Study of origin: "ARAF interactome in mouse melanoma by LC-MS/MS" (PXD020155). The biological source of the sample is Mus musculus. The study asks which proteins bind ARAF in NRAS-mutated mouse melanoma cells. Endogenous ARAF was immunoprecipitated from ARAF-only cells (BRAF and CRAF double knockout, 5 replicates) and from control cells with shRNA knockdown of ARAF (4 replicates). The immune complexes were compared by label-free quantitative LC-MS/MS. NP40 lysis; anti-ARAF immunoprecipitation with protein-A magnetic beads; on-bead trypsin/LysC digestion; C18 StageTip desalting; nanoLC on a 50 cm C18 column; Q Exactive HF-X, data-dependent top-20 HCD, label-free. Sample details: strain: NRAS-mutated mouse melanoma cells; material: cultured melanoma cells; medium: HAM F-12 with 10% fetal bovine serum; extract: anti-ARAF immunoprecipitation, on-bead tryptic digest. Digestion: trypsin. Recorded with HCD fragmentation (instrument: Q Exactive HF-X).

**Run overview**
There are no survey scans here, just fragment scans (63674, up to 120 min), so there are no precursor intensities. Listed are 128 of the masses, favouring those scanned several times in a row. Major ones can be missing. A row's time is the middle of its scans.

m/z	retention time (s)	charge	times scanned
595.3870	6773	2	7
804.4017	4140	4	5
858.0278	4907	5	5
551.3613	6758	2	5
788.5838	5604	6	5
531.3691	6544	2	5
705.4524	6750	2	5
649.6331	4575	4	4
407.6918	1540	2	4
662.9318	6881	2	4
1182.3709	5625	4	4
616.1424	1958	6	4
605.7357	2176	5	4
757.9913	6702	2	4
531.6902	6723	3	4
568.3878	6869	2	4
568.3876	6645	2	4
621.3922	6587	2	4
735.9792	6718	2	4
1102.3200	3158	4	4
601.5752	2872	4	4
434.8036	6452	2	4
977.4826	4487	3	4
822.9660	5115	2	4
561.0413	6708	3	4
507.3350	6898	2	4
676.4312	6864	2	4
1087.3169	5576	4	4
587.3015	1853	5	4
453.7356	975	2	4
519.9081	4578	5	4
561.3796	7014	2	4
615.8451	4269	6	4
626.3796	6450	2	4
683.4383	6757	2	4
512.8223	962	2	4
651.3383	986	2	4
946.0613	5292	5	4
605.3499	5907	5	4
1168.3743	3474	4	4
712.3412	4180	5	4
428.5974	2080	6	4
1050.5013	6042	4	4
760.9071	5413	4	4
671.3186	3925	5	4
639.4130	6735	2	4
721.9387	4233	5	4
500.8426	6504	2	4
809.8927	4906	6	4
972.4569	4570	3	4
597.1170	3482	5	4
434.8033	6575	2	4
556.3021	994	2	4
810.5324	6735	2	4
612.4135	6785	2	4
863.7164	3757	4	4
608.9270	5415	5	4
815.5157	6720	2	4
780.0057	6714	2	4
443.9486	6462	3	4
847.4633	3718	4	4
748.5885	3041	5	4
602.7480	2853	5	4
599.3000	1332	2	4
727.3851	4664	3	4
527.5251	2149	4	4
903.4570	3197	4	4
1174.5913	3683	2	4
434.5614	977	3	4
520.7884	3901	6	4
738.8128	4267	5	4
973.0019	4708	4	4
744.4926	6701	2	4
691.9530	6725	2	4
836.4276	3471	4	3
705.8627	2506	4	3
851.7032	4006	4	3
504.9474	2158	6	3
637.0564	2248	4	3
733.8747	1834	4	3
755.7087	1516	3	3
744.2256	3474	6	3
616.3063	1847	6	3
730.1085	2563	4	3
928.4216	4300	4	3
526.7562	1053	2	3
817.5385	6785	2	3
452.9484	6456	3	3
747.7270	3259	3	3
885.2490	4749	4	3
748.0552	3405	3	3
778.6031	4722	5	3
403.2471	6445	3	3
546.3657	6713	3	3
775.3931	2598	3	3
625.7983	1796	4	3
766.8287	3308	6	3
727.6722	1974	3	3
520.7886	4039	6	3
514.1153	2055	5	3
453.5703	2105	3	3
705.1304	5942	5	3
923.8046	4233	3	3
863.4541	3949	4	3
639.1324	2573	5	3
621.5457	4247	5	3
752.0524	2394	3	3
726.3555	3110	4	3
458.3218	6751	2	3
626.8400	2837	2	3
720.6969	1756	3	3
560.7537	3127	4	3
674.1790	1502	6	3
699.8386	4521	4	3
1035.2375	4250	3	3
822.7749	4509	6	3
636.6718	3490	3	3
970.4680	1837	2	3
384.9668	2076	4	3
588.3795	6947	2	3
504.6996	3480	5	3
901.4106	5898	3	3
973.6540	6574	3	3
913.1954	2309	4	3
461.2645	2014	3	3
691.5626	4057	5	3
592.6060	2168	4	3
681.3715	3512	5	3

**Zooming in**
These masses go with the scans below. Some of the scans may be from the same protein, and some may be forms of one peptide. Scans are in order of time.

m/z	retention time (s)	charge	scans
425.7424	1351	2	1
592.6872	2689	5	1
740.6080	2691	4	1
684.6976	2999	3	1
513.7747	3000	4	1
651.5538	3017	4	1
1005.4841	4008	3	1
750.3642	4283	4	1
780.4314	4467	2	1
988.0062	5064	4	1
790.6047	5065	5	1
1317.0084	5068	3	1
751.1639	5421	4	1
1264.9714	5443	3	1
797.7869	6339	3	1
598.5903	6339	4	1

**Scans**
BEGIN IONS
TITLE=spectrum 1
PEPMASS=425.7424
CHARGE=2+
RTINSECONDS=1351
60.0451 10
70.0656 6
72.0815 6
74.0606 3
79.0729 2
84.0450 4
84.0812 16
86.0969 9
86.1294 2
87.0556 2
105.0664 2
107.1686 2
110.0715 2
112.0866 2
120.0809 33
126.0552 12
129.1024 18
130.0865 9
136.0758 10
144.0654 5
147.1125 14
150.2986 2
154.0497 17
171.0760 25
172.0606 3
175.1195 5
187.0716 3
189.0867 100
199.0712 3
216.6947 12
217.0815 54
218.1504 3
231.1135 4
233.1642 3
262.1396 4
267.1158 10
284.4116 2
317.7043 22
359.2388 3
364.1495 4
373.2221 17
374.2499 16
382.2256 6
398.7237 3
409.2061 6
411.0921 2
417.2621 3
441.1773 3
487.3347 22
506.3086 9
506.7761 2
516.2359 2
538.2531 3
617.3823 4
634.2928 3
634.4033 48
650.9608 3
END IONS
Assignments:
60.0451 a1
84.0450 immonium E-H2O
84.0812 immonium K-NH3
86.0969 immonium L/I
112.0866 immonium R-NH3
120.0809 immonium F
129.1024 y1-H2O
130.0865 y1-NH3
147.1125 y1
189.0867 a2
199.0712 b2-H2O
217.0815 b2
218.1504 y2
317.7043 y5 2+
364.1495 b3
373.2221 y6-H2O 2+
374.2499 y3
382.2256 y6 2+
417.2621 FIR internal
487.3347 y4
634.4033 y5
Peptide call: SEFIRAK 0.99
From: ARF GTPase-activating protein GIT1 (Git1, Q68FF6)

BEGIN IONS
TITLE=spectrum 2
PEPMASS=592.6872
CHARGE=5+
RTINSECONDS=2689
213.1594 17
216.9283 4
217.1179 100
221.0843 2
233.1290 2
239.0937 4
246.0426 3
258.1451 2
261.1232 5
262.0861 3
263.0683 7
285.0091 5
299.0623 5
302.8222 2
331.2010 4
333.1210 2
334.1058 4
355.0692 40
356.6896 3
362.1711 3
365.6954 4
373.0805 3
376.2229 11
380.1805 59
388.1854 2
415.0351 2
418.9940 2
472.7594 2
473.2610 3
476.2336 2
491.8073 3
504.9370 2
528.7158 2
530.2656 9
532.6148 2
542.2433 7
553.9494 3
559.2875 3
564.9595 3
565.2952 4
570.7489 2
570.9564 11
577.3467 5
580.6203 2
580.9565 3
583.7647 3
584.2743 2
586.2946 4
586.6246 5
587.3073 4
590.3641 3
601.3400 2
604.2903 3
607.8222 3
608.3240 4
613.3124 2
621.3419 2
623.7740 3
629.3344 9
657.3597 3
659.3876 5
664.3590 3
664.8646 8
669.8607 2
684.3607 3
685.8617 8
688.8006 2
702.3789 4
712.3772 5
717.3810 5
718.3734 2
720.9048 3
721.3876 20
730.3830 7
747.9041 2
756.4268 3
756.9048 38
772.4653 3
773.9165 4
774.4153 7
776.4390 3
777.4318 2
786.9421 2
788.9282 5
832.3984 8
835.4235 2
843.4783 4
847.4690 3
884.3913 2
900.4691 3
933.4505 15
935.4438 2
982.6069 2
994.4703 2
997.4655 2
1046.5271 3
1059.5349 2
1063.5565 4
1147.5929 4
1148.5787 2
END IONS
Assignments:
491.8073 y9 2+
542.2433 b11 2+
621.3419 y12 2+
623.7740 b12 2+
659.3876 y6
772.4653 y7
982.6069 y9
Peptide call: LSRHGSGADSDYENTQSGDPLLGLEGKR 0.60
From: ARF GTPase-activating protein GIT1 (Git1, Q68FF6), if the peptide is right
Probably mixed in: RSTQGVTLTDLQEAEK/3 at m/z 592.64, with y4 476.2336, b5 530.2656, y5 604.2903, b6 629.3344, y6 717.3810, b7 730.3830, y7 832.3984, y8 933.4505, b10 1059.5349

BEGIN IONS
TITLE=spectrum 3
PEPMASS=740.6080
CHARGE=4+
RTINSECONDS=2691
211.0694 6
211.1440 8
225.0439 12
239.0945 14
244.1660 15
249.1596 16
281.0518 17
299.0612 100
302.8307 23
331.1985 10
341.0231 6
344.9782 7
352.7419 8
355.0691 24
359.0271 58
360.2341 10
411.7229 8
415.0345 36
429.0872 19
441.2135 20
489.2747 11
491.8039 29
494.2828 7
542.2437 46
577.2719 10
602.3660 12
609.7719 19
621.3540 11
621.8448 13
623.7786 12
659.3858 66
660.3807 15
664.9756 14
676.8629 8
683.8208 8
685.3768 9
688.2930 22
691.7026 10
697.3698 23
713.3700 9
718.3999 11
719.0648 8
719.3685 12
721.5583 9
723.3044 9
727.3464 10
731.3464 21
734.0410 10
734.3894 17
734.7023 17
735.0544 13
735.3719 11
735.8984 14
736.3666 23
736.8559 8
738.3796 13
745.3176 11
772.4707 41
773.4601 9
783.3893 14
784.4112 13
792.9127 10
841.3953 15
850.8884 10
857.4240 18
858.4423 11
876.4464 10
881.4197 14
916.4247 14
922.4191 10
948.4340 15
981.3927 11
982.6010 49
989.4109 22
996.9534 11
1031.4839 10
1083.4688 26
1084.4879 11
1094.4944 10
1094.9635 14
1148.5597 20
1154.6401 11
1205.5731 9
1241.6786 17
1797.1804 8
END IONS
Assignments:
360.2341 y3
441.2135 b9 2+
489.2747 y4
491.8039 y9 2+
494.2828 b4
542.2437 b11 2+
602.3660 y5
621.3540 y12 2+
623.7786 b12 2+
659.3858 y6
676.8629 y13-NH3 2+
685.3768 y13 2+
688.2930 b13 2+
735.8984 y14 2+
736.3666 prec-NH3 4+
745.3176 b14 2+
772.4707 y7
784.4112 y15-NH3 2+
792.9127 y15 2+
881.4197 b9
982.6010 y9
989.4109 b19 2+
1031.4839 y19-NH3 2+
1083.4688 b11
1094.4944 b21 2+
1154.6401 y11
1241.6786 y12
Peptide call: LSRHGSGADSDYENTQSGDPLLGLEGKR 0.99
From: ARF GTPase-activating protein GIT1 (Git1, Q68FF6)

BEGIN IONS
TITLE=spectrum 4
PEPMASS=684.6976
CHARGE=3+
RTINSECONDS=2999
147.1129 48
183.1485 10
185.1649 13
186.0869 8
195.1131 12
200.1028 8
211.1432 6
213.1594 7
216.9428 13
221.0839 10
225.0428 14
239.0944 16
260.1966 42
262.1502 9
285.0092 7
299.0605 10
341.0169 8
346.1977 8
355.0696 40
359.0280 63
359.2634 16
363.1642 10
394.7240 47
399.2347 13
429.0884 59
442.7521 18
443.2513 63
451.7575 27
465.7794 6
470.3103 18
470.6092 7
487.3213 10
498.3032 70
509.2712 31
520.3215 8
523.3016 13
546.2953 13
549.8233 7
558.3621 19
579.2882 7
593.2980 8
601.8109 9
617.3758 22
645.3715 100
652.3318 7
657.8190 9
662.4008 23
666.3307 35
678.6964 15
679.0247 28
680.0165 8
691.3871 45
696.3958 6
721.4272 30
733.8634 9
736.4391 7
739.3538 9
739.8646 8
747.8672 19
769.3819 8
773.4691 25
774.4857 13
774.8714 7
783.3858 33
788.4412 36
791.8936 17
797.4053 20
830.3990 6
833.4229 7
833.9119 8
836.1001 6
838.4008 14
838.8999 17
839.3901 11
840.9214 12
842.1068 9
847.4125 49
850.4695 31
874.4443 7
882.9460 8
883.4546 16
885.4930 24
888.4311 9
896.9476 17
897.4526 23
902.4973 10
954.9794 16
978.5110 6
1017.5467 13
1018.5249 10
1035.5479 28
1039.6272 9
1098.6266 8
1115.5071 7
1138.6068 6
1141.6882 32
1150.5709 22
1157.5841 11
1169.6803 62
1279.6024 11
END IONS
Assignments:
147.1129 y1
185.1649 LV-CO internal
186.0869 GQ internal
200.1028 AQ internal
213.1594 LV internal
260.1966 y2
359.2634 y3
363.1642 YAQ internal
399.2347 b3
442.7521 b7-H2O 2+
443.2513 b7-NH3 2+
451.7575 b7 2+
470.3103 a4
487.3213 y4
498.3032 b4
509.2712 b8 2+
558.3621 y5
593.2980 b10-NH3 2+
601.8109 b10 2+
617.3758 a5
645.3715 b5
657.8190 b11-NH3 2+
666.3307 b11 2+
678.6964 prec-H2O 3+
679.0247 prec-NH3 3+
721.4272 y6
739.3538 b12-NH3 2+
747.8672 b12 2+
769.3819 y13-NH3 2+
773.4691 b6
774.8714 b13-NH3 2+
783.3858 b13 2+
838.4008 b14-H2O 2+
838.8999 b14-NH3 2+
847.4125 b14 2+
850.4695 y7
885.4930 b7-NH3
888.4311 b15-NH3 2+
896.9476 b15 2+
897.4526 b15 2+ isotope
902.4973 b7
978.5110 y8
1017.5467 b8
1018.5249 y9-NH3
1035.5479 y9
1150.5709 y10
1279.6024 y11
Peptide call: RELVFKEDGQEYAQVIK 0.99
From: Eukaryotic translation initiation factor 1A, X-chromosomal (Eif1ax, Q8BMJ3) (or a close relative)
Probably mixed in: AAVGPARLPPPAAPPPAPPPGR/3 at m/z 685.39, with y5 523.3016, y7 691.3871, y8 788.4412, b13 1169.6803

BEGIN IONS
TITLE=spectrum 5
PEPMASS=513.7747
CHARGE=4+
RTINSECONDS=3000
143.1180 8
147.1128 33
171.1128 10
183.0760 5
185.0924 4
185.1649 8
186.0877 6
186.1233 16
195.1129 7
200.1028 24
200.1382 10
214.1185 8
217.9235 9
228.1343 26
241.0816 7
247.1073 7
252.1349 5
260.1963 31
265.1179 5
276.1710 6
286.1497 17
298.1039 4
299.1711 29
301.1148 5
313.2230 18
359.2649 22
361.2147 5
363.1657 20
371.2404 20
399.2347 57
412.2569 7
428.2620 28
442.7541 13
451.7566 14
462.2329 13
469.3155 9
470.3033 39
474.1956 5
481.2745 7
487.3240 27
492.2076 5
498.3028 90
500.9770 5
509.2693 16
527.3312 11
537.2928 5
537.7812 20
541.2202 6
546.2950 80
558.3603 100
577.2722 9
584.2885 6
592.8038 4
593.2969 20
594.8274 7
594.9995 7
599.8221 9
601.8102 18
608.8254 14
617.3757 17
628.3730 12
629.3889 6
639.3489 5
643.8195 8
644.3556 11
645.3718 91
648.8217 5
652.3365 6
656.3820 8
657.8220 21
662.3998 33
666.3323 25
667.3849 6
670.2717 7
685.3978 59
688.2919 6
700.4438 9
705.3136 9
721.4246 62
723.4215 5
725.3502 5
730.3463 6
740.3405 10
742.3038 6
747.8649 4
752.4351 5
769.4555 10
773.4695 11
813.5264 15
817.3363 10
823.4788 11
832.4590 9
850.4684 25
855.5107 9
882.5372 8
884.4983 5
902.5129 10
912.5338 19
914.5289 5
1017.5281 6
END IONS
Same neutral mass as scan 4, in a different charge state and at about the same time. The peaks in common include that scan's b12 2+, y1, y2, y3, y4, y5, y6 and y7.
Assignments:
147.1128 y1
186.0877 GQ internal
200.1028 AQ internal
200.1382 QV-CO internal
228.1343 QV internal
260.1963 y2
276.1710 FK internal
286.1497 b2
299.1711 AQV internal
301.1148 DGQ internal
359.2649 y3
361.2147 y6 2+
363.1657 YAQ internal
371.2404 a3
399.2347 b3
412.2569 AQVI internal
442.7541 b7-H2O 2+
451.7566 b7 2+
462.2329 YAQV internal
469.3155 y4-H2O
481.2745 b4-NH3
487.3240 y4
492.2076 QEYA internal
498.3028 b4
509.2693 b8 2+
537.7812 b9 2+
558.3603 y5
592.8038 b10-H2O 2+
593.2969 b10-NH3 2+
601.8102 b10 2+
617.3757 a5
645.3718 b5
657.8220 b11-NH3 2+
666.3323 b11 2+
721.4246 y6
747.8649 b12 2+
773.4695 b6
832.4590 y7-H2O
850.4684 y7
884.4983 b7-H2O
902.5129 b7
1017.5281 b8
Peptide call: RELVFKEDGQEYAQVIK 0.99
From: Eukaryotic translation initiation factor 1A, X-chromosomal (Eif1ax, Q8BMJ3) (or a close relative)

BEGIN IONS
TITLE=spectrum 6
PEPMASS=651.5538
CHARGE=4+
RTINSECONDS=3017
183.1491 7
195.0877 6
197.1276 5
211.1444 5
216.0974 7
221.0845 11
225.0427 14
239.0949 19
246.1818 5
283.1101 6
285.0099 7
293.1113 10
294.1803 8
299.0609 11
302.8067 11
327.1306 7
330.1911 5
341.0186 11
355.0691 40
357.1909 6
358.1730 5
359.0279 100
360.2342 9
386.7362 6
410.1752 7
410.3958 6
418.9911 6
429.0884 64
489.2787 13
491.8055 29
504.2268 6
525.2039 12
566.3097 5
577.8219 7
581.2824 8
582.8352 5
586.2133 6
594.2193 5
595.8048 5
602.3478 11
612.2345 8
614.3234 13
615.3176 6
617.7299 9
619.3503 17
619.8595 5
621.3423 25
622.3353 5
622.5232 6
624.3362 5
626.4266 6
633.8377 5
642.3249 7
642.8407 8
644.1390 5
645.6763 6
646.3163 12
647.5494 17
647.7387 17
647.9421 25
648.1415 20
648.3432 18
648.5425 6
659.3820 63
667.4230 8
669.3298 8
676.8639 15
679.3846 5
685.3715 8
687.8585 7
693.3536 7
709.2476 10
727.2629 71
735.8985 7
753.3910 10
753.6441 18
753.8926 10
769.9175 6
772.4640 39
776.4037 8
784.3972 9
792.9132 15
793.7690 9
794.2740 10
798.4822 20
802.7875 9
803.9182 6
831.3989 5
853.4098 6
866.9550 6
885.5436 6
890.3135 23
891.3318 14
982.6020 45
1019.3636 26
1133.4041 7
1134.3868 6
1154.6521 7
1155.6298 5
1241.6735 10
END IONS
Against scan 3, the neutral mass is about 356.22 Da lighter. Recurring here: that scan's y9, y9 2+, y11, y12, y12 2+, y13 2+, y14 2+ and y15 2+. Shifted by that mass: scan 3's b9 to 525.2039 (b6 here), b11 to 727.2629 (b8 here).
Assignments:
195.0877 b2
216.0974 SGA internal
330.1911 y6 2+
360.2342 y3
386.7362 y7 2+
410.1752 b5
489.2787 y4
491.8055 y9 2+
525.2039 b6
577.8219 y11 2+
594.2193 b7-H2O
612.2345 b7
617.7299 b12 2+
621.3423 y12 2+
659.3820 y6
676.8639 y13-NH3 2+
685.3715 y13 2+
709.2476 b8-H2O
727.2629 b8
735.8985 y14 2+
772.4640 y7
784.3972 y15-NH3 2+
792.9132 y15 2+
802.7875 b16-NH3 2+
885.5436 y8
890.3135 b9
982.6020 y9
1019.3636 b10
1133.4041 b11
1154.6521 y11
1241.6735 y12
Peptide call: HGSGADSDYENTQSGDPLLGLEGKR 0.99
From: ARF GTPase-activating protein GIT1 (Git1, Q68FF6)

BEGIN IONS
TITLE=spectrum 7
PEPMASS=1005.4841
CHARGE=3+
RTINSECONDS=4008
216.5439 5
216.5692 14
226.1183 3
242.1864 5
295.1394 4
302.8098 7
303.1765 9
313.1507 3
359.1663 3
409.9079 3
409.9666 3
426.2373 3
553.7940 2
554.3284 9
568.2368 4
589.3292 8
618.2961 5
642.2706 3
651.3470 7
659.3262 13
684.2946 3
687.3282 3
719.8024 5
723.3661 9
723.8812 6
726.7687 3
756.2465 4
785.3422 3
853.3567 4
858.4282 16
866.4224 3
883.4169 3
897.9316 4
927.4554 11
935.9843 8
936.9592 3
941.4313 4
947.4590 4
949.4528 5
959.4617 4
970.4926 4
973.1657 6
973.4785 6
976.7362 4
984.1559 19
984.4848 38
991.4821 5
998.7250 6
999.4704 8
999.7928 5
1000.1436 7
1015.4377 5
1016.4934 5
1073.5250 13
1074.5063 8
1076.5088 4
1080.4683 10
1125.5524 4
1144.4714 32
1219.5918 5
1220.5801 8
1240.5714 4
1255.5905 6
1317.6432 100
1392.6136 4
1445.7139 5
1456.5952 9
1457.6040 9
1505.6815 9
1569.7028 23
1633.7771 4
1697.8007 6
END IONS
Assignments:
242.1864 LK internal
313.1507 PGSA internal
554.3284 PGSALK internal
589.3292 y5
618.2961 b5
659.3262 y13 2+
684.2946 b12-H2O 2+
687.3282 b6-H2O
719.8024 b13-H2O 2+
723.3661 y14 2+
785.3422 b14 2+
858.4282 y8
897.9316 b16 2+
927.4554 y19-NH3 2+
935.9843 y19 2+
959.4617 y9
999.4704 prec-H2O 3+
999.7928 prec-NH3 3+
1015.4377 b8
1016.4934 y10
1073.5250 y11
1080.4683 b9-CH4SO
1144.4714 b9
1220.5801 y12
1317.6432 y13
1392.6136 b13-CH4SO
1445.7139 y14
1456.5952 b13
1457.6040 b13 isotope
1569.7028 b14
1697.8007 b15
Peptide call: DRQAFSM(ox)YEPGSALKPFGGTPGDELATR 0.90
From: ARF GTPase-activating protein GIT1 (Git1, Q68FF6)

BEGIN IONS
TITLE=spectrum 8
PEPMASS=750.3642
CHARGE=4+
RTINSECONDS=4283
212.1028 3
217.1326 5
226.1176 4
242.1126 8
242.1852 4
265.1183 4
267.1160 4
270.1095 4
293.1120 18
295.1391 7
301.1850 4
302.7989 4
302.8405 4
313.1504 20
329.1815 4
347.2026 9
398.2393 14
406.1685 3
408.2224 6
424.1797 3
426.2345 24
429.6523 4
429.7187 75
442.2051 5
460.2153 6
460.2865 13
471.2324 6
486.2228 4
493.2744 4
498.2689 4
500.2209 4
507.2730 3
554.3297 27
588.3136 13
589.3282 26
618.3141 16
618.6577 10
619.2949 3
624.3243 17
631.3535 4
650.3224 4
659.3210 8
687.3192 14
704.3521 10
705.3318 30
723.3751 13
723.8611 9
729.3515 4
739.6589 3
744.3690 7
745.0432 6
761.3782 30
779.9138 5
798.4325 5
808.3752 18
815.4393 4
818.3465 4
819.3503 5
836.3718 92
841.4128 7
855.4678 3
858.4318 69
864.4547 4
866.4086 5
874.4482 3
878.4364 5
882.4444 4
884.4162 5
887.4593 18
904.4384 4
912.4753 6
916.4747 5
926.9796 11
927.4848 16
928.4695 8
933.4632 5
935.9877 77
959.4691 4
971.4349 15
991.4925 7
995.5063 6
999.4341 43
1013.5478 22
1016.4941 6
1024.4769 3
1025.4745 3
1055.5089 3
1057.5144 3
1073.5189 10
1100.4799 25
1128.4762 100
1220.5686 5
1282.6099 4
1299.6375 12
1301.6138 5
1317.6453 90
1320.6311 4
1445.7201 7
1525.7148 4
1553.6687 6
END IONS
Relative to scan 7, this peptide measures about 16.00 Da lighter. Recurring here: that scan's y9, y10, y11, y13, y13 2+, y14, y14 2+ and y19 2+. Moved by the same mass: that scan's b8 to 999.4341, b9 to 1128.4762.
Assignments:
242.1126 PGS internal
242.1852 LK internal
265.1183 YE-CO internal
270.1095 PGD internal
293.1120 YE internal
313.1504 PGSA internal
329.1815 GSAL internal
347.2026 y3
426.2345 PGSAL internal
429.7187 y8 2+
460.2153 PFGGT internal
460.2865 y4
471.2324 b4
500.2209 b8 2+
554.3297 PGSALK internal
589.3282 y5
624.3243 y19 3+
650.3224 y13-H2O 2+
659.3210 y13 2+
687.3192 b6-H2O
704.3521 y6
705.3318 b6
723.3751 y14 2+
761.3782 y7
779.9138 y15 2+
808.3752 a7
815.4393 y16 2+
819.3503 b7-NH3
836.3718 b7
841.4128 b15 2+
858.4318 y8
887.4593 y18 2+
926.9796 y19-H2O 2+
927.4848 y19-NH3 2+
935.9877 y19 2+
959.4691 y9
971.4349 a8
991.4925 y20-H2O 2+
999.4341 b8
1016.4941 y10
1055.5089 y11-H2O
1073.5189 y11
1100.4799 a9
1128.4762 b9
1299.6375 y13-H2O
1317.6453 y13
1445.7201 y14
Peptide call: DRQAFSMYEPGSALKPFGGTPGDELATR 0.99
From: ARF GTPase-activating protein GIT1 (Git1, Q68FF6)

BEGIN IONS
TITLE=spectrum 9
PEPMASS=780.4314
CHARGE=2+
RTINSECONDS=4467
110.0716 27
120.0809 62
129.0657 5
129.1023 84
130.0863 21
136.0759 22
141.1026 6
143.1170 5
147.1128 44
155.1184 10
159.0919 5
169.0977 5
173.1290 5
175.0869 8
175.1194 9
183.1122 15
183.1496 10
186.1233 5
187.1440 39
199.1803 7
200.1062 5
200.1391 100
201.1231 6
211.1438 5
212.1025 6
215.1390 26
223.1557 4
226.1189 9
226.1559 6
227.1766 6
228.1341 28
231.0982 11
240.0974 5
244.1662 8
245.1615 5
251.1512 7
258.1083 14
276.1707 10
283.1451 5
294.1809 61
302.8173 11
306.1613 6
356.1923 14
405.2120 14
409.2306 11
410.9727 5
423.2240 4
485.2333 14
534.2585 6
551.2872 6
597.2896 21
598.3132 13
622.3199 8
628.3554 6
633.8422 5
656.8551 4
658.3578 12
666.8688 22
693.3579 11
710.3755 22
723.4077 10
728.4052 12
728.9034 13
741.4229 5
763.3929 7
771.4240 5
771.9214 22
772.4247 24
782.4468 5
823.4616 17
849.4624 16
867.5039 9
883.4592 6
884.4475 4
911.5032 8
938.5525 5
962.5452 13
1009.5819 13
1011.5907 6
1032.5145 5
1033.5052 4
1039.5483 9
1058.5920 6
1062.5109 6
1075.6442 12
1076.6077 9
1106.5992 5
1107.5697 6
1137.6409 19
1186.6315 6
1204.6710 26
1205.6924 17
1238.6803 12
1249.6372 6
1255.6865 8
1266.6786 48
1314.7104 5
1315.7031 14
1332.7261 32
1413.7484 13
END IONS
Assignments:
120.0809 immonium F
129.1023 y1-H2O
130.0863 y1-NH3
147.1128 y1
199.1803 LL-CO internal
200.1391 a2
227.1766 LL internal
228.1341 b2
240.0974 QE-H2O internal
258.1083 QE internal
276.1707 y2-H2O
294.1809 y2
356.1923 b3
405.2120 y3-H2O
423.2240 y3
485.2333 b4
534.2585 y4-NH3
551.2872 y4
598.3132 b5
622.3199 y5
633.8422 b11 2+
658.3578 y11-NH3 2+
666.8688 y11 2+
693.3579 y6
723.4077 y12 2+
771.4240 prec-H2O 2+
771.9214 prec-NH3 2+
772.4247 prec-NH3 2+ isotope
849.4624 y7
867.5039 b7
938.5525 b8
962.5452 y8
1009.5819 b9
1058.5920 y9-NH3
1137.6409 b10
1204.6710 y10
1238.6803 a11
1249.6372 b11-NH3
1266.6786 b11
1314.7104 y11-H2O
1315.7031 y11-NH3
1332.7261 y11
1413.7484 b12
Peptide call: NIQELLRAAQEFK 0.99
From: ARF GTPase-activating protein GIT1 (Git1, Q68FF6)
Probably mixed in: TIIDKSSEMGIENVILGMPHR/3 at m/z 780.74, with y1 175.1194, b2 215.1390, y3 409.2306, y5 597.2896, y6 710.3755, y7 823.4616, b10 1062.5109

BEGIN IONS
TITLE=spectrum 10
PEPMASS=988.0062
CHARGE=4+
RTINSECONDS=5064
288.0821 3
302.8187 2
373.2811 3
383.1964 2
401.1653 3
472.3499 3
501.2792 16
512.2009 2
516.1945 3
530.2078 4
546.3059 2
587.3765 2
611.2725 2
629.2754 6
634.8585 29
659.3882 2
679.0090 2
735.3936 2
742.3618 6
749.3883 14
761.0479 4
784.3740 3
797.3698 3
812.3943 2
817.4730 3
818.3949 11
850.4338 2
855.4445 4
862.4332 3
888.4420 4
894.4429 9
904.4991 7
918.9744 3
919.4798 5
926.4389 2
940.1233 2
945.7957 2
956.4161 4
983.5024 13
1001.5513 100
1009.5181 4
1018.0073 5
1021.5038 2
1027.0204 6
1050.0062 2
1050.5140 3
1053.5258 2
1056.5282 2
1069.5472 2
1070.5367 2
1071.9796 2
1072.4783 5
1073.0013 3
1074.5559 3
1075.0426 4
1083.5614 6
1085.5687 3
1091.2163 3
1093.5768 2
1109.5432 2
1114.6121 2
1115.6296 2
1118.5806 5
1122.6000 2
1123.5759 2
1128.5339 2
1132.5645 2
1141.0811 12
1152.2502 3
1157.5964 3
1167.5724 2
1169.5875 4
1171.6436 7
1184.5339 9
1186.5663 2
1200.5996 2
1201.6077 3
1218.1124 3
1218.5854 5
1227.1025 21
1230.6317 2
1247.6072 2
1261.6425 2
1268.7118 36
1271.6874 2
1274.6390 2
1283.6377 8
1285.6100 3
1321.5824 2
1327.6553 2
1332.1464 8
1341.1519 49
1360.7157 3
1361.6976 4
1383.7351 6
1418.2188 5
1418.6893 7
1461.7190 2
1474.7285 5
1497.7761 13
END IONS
Assignments:
288.0821 DGD internal
373.2811 y3
401.1653 LDGD internal
472.3499 y4
501.2792 y9 2+
530.2078 PSTED internal
546.3059 b4
587.3765 y5
629.2754 PSTEDV internal
634.8585 y12 2+
659.3882 b5
749.3883 b12 2+
761.0479 b19 3+
817.4730 y7
818.3949 b21 3+
862.4332 b14 2+
894.4429 b23 3+
904.4991 y8
918.9744 b15 2+
919.4798 b15 2+ isotope
945.7957 b25 3+
983.5024 b16 2+
1001.5513 y9
1018.0073 b17-H2O 2+
1027.0204 b17 2+
1074.5559 b18-H2O 2+
1075.0426 b18-NH3 2+
1083.5614 b18 2+
1118.5806 b9
1132.5645 b19-NH3 2+
1141.0811 b19 2+
1169.5875 b20 2+
1171.6436 y11
1218.1124 b21-H2O 2+
1218.5854 b21-NH3 2+
1227.1025 b21 2+
1247.6072 b10
1268.7118 y12
1274.6390 b22-H2O 2+
1283.6377 b22 2+
1332.1464 b23-H2O 2+
1341.1519 b23 2+
1360.7157 b11
1383.7351 y13
1474.7285 b26 2+
1497.7761 b12
Peptide call: RFLELSKEDELHPELESLDGDLDPGLPSTEDVILK 0.99
From: ARF GTPase-activating protein GIT1 (Git1, Q68FF6)

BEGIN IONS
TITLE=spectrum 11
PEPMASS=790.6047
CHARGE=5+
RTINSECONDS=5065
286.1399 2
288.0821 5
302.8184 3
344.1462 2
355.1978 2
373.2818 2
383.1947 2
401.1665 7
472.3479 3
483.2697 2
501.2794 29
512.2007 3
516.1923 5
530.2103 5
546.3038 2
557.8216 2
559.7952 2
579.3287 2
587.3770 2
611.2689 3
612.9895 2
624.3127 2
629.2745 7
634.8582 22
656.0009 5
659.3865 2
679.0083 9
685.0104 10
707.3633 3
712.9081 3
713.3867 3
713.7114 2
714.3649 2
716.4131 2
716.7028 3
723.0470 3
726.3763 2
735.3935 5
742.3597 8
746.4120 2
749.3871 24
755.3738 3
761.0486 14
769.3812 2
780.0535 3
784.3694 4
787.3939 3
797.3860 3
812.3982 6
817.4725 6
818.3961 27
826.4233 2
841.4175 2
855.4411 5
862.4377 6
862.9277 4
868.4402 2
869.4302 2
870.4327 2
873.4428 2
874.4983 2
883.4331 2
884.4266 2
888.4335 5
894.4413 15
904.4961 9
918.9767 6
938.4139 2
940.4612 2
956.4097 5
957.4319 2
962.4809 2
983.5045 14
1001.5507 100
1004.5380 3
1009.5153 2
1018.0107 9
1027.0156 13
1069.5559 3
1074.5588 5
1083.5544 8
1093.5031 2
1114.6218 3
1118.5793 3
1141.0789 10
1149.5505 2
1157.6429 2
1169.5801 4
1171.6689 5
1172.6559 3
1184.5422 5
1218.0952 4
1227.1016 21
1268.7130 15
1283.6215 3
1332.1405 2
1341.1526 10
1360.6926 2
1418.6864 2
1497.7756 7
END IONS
Same neutral mass as scan 10, in a different charge state and at about the same time. Recurring here: scan 10's y5, y7, y8, y9, y9 2+, y11, y12 and y12 2+.
Assignments:
286.1399 LDG internal
288.0821 DGD internal
344.1462 DLD internal
355.1978 GLPS internal
373.2818 y3
383.1947 LDPG internal
401.1665 LDGD internal
472.3479 y4
501.2794 y9 2+
530.2103 PSTED internal
546.3038 b4
557.8216 y10 2+
559.7952 b9 2+
587.3770 y5
612.9895 b15 3+
624.3127 b10 2+
629.2745 PSTEDV internal
634.8582 y12 2+
656.0009 b16 3+
659.3865 b5
685.0104 b17 3+
716.4131 y6
746.4120 b6
749.3871 b12 2+
761.0486 b19 3+
780.0535 b20 3+
817.4725 y7
818.3961 b21 3+
826.4233 y16-NH3 2+
862.4377 b14 2+
874.4983 b7
883.4331 y17-H2O 2+
894.4413 b23 3+
904.4961 y8
918.9767 b15 2+
983.5045 b16 2+
1001.5507 y9
1018.0107 b17-H2O 2+
1027.0156 b17 2+
1074.5588 b18-H2O 2+
1083.5544 b18 2+
1114.6218 y10
1118.5793 b9
1141.0789 b19 2+
1169.5801 b20 2+
1171.6689 y11
1218.0952 b21-H2O 2+
1227.1016 b21 2+
1268.7130 y12
1283.6215 b22 2+
1332.1405 b23-H2O 2+
1341.1526 b23 2+
1360.6926 b11
1497.7756 b12
Peptide call: RFLELSKEDELHPELESLDGDLDPGLPSTEDVILK 0.99
From: ARF GTPase-activating protein GIT1 (Git1, Q68FF6)

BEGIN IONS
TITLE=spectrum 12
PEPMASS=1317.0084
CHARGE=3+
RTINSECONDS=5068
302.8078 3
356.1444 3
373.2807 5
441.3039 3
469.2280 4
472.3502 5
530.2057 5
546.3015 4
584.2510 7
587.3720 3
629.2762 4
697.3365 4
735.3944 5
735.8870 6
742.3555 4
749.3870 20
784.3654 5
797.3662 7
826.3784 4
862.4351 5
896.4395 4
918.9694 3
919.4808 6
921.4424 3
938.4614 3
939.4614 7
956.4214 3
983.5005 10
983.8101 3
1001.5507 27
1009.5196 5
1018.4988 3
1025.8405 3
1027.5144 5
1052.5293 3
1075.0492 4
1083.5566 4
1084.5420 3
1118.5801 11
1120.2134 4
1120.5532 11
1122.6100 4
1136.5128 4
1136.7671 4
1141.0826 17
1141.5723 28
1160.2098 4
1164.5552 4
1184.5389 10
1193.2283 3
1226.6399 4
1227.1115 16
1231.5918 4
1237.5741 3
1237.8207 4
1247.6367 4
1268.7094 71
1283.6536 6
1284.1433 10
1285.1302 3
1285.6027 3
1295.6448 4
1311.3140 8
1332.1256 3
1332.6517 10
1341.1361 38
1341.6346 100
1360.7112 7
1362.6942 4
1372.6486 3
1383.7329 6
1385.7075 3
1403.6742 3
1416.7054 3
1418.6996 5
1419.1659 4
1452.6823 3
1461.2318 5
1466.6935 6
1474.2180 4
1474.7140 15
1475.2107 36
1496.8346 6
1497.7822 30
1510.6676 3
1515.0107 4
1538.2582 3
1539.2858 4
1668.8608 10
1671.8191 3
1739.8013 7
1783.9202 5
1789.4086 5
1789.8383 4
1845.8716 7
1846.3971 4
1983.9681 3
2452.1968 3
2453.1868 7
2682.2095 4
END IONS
Same neutral mass as scan 10, in a different charge state and at about the same time. Shared peaks include that scan's b23 2+, b26 2+, y3, y4, y5, y9, y12 and y13.
Assignments:
373.2807 y3
469.2280 PELE internal
472.3502 y4
530.2057 PSTED internal
546.3015 b4
587.3720 y5
629.2762 PSTEDV internal
749.3870 b12 2+
862.4351 b14 2+
918.9694 b15 2+
983.5005 b16 2+
1001.5507 y9
1018.4988 b17-NH3 2+
1075.0492 b18-NH3 2+
1083.5566 b18 2+
1118.5801 b9
1141.0826 b19 2+
1226.6399 y23 2+
1227.1115 b21 2+
1247.6367 b10
1268.7094 y12
1283.6536 b22 2+
1311.3140 prec-NH3 3+
1332.1256 b23-H2O 2+
1332.6517 b23-NH3 2+
1341.1361 b23 2+
1341.6346 b23 2+ isotope
1360.7112 b11
1383.7329 y13
1474.7140 b26 2+
1475.2107 b26 2+ isotope
1496.8346 y14
1497.7822 b12
1538.2582 y28 2+
1668.8608 y16
1783.9202 y17
2452.1968 y23
2453.1868 b21
Peptide call: RFLELSKEDELHPELESLDGDLDPGLPSTEDVILK 0.99
From: ARF GTPase-activating protein GIT1 (Git1, Q68FF6)

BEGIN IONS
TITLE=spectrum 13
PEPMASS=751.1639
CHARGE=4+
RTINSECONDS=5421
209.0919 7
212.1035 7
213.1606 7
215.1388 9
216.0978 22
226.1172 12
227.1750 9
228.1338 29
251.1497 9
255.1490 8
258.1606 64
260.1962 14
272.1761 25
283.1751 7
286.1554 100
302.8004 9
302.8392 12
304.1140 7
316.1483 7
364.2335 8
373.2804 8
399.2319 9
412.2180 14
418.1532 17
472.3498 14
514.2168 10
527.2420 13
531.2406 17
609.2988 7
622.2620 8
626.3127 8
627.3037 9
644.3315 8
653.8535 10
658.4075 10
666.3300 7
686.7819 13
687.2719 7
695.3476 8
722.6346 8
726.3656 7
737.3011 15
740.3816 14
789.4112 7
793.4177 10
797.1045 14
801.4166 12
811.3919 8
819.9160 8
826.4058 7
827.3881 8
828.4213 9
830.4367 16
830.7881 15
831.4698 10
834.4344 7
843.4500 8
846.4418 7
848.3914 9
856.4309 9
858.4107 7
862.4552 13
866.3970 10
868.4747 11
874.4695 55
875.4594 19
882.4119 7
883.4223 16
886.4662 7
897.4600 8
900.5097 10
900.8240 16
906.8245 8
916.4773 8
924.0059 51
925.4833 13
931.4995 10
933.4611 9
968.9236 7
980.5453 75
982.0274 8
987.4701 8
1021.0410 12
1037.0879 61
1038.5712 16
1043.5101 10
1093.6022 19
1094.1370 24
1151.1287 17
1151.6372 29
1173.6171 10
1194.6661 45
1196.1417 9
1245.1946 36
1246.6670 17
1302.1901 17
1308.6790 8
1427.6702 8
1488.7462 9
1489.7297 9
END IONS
Assignments:
213.1606 LV internal
216.0978 NT internal
227.1750 II internal
228.1338 IN internal
258.1606 a2
260.1962 y2
286.1554 b2
304.1140 TSD internal
316.1483 SDI internal
373.2804 y3
399.2319 b3
418.1532 NTSD internal
472.3498 y4
653.8535 y11 2+
658.4075 y6
789.4112 y13 2+
868.4747 y23 3+
874.4695 y15 2+
924.0059 y16 2+
980.5453 y17 2+
1037.0879 y18 2+
1151.1287 y20 2+
1151.6372 y20 2+ isotope
1194.6661 y21 2+
1245.1946 y22 2+
1302.1901 y23 2+
Peptide call: VWINTSDIILVGLRDYQDNKADVILK 0.99
From: Eukaryotic translation initiation factor 1A, X-chromosomal (Eif1ax, Q8BMJ3)

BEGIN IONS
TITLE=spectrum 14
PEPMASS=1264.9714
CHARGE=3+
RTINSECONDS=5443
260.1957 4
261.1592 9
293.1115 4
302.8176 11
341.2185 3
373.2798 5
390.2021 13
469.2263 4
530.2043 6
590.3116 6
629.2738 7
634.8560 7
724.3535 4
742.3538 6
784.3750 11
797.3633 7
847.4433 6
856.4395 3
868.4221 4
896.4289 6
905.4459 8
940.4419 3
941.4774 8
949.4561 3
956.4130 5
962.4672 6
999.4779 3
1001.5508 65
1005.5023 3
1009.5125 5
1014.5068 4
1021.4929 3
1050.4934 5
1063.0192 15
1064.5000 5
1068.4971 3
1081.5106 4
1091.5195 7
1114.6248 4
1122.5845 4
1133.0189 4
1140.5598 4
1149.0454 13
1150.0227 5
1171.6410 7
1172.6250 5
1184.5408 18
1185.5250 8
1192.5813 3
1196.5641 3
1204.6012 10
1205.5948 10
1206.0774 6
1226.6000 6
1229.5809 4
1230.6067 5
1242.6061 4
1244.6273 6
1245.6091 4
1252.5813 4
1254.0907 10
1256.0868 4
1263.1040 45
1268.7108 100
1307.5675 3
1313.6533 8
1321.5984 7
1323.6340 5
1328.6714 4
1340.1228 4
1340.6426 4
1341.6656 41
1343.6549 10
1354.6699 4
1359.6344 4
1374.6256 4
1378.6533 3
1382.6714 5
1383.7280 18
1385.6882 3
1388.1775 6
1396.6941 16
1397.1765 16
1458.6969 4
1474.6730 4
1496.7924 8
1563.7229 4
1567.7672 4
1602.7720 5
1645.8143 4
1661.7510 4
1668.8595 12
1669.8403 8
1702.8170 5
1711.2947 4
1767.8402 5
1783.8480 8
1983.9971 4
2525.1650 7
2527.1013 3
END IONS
Against scan 11, this peptide measures about 156.09 Da lighter. Shared peaks include scan 11's y3, y9, y10, y12 and y12 2+. Moved by the same mass: that scan's b4 to 390.2021 (b3 here), b6 to 590.3116 (b5 here), b9 to 962.4672 (b8 here), b11 to 1204.6012 (b10 here), b12 to 1341.6656 (b11 here).
Assignments:
260.1957 y2
261.1592 b2
373.2798 y3
390.2021 b3
469.2263 PELE internal
530.2043 PSTED internal
590.3116 b5
629.2738 PSTEDV internal
634.8560 y12 2+
784.3750 b13 2+
847.4433 b7
896.4289 b15-H2O 2+
905.4459 b15 2+
940.4419 b16-NH3 2+
962.4672 b8
1001.5508 y9
1005.5023 b17 2+
1063.0192 b18 2+
1091.5195 b9
1114.6248 y10
1149.0454 b20 2+
1171.6410 y11
1196.5641 b21-H2O 2+
1204.6012 b10
1205.5948 b21 2+
1226.6000 y23 2+
1254.0907 b22-H2O 2+
1263.1040 b22 2+
1268.7108 y12
1323.6340 b11-H2O
1340.1228 b24 2+
1341.6656 b11
1383.7280 y13
1388.1775 b25-NH3 2+
1396.6941 b25 2+
1496.7924 y14
1567.7672 b13
1645.8143 y30 2+
1668.8595 y16
1983.9971 y19
2525.1650 b22
Peptide call: FLELSKEDELHPELESLDGDLDPGLPSTEDVILK 0.99
From: ARF GTPase-activating protein GIT1 (Git1, Q68FF6)

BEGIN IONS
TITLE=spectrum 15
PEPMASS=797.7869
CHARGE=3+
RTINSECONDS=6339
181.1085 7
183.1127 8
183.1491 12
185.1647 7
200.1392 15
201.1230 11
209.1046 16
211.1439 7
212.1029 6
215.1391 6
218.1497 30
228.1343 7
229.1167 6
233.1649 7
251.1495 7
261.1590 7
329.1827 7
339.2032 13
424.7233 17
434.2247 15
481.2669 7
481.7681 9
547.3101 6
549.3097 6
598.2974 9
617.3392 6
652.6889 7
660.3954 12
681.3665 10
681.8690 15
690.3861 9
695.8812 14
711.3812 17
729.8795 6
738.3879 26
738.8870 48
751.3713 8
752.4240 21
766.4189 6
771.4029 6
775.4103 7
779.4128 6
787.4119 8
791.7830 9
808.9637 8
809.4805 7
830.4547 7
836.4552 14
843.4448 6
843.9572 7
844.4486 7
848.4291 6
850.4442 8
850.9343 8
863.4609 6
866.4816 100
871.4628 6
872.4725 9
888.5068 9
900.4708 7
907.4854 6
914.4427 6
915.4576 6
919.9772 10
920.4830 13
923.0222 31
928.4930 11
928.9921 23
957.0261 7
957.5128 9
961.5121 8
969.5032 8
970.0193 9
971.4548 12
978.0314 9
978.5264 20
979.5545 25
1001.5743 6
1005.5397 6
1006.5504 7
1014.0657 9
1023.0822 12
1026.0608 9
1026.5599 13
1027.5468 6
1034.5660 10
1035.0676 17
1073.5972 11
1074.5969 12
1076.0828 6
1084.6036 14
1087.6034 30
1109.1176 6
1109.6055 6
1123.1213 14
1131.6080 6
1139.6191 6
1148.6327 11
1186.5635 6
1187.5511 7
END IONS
Assignments:
200.1392 y2-H2O
201.1230 y2-NH3
209.1046 y4-NH3 2+
218.1497 y2
329.1827 y3-H2O
434.2247 y4
547.3101 y5
660.3954 y6
695.8812 b12 2+
752.4240 b13 2+
775.4103 y7
791.7830 prec-H2O 3+
808.9637 b14 2+
866.4816 b15 2+
888.5068 y8
923.0222 b16 2+
979.5545 b17 2+
1001.5743 y9
1014.0657 b18-H2O 2+
1023.0822 b18 2+
1026.0608 y18 2+
1026.5599 y18 2+ isotope
1087.6034 b19 2+
1123.1213 b20 2+
1139.6191 y20 2+
Peptide call: LARFNAREFATLIIDILSEAK 0.99
From: ARF GTPase-activating protein GIT1 (Git1, Q68FF6)

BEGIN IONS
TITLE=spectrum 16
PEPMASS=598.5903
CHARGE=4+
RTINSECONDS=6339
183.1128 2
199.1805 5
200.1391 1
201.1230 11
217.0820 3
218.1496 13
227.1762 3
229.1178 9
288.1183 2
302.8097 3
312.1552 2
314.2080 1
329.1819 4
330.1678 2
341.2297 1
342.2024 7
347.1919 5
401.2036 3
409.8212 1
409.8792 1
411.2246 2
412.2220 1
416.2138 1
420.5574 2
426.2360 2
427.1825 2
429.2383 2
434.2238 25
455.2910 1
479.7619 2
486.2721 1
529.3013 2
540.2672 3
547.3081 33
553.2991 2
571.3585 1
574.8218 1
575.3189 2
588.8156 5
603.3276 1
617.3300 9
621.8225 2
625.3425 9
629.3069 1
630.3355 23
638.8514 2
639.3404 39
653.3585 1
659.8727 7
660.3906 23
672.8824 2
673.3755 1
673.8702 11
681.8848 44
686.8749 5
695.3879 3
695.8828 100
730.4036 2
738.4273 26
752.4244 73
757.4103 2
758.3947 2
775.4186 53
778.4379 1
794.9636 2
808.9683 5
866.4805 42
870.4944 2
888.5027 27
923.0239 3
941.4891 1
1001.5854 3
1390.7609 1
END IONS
The same neutral mass as scan 15, at another charge and at about the same time. Recurring here: scan 15's b16 2+, y2, y4, y5, y6, y7, y8 and y9.
Assignments:
199.1805 LI-CO internal
200.1391 y2-H2O
201.1230 y2-NH3
217.0820 SE internal
218.1496 y2
227.1762 LI internal
229.1178 ID internal
288.1183 SEA internal
314.2080 ILS internal
329.1819 y3-H2O
330.1678 y3-NH3
341.2297 b3
342.2024 IID internal
347.1919 y3
401.2036 LSEA internal
416.2138 y4-H2O
434.2238 y4
479.7619 b8 2+
529.3013 y5-H2O
547.3081 y5
553.2991 b9 2+
588.8156 b10 2+
630.3355 b11-H2O 2+
639.3404 b11 2+
660.3906 y6
673.3755 b6
686.8749 b12-H2O 2+
695.8828 b12 2+
752.4244 b13 2+
757.4103 y7-H2O
758.3947 y7-NH3
775.4186 y7
808.9683 b14 2+
866.4805 b15 2+
870.4944 y8-H2O
888.5027 y8
923.0239 b16 2+
941.4891 b8-NH3
1001.5854 y9
1390.7609 b12
Peptide call: LARFNAREFATLIIDILSEAK 0.99
From: ARF GTPase-activating protein GIT1 (Git1, Q68FF6)

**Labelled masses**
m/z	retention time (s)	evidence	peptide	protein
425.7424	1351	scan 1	SEFIRAK	Git1
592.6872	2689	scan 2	LSRHGSGADSDYENTQSGDPLLGLEGKR (uncertain)	Git1, if the peptide is right
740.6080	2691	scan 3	LSRHGSGADSDYENTQSGDPLLGLEGKR	Git1
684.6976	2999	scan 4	RELVFKEDGQEYAQVIK	Eif1ax (or a close relative)
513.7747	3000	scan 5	RELVFKEDGQEYAQVIK	Eif1ax (or a close relative)
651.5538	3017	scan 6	HGSGADSDYENTQSGDPLLGLEGKR	Git1
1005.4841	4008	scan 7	DRQAFSM(ox)YEPGSALKPFGGTPGDELATR	Git1
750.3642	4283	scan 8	DRQAFSMYEPGSALKPFGGTPGDELATR	Git1
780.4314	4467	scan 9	NIQELLRAAQEFK	Git1
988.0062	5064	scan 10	RFLELSKEDELHPELESLDGDLDPGLPSTEDVILK	Git1
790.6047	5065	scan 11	RFLELSKEDELHPELESLDGDLDPGLPSTEDVILK	Git1
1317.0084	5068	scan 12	RFLELSKEDELHPELESLDGDLDPGLPSTEDVILK	Git1
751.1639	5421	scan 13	VWINTSDIILVGLRDYQDNKADVILK	Eif1ax
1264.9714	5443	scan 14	FLELSKEDELHPELESLDGDLDPGLPSTEDVILK	Git1
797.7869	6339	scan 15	LARFNAREFATLIIDILSEAK	Git1
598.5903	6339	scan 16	LARFNAREFATLIIDILSEAK	Git1

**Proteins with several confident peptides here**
- Scans 1, 3, 6, 7, 8, 9, 10, 11, 12, 14, 15 and 16: 8 peptides of ARF GTPase-activating protein GIT1 (Git1, Q68FF6). These scans cover residues 104-110, 341-361, 512-539, 596-657 and 664-676 of its 770 residues. Scan 2 may belong here too.
- Scans 4, 5 and 13: 2 peptides of Eukaryotic translation initiation factor 1A, X-chromosomal (Eif1ax, Q8BMJ3). These scans cover residues 24-40 and 69-94 of its 144 residues. 1 of the peptides could also come from a close relative.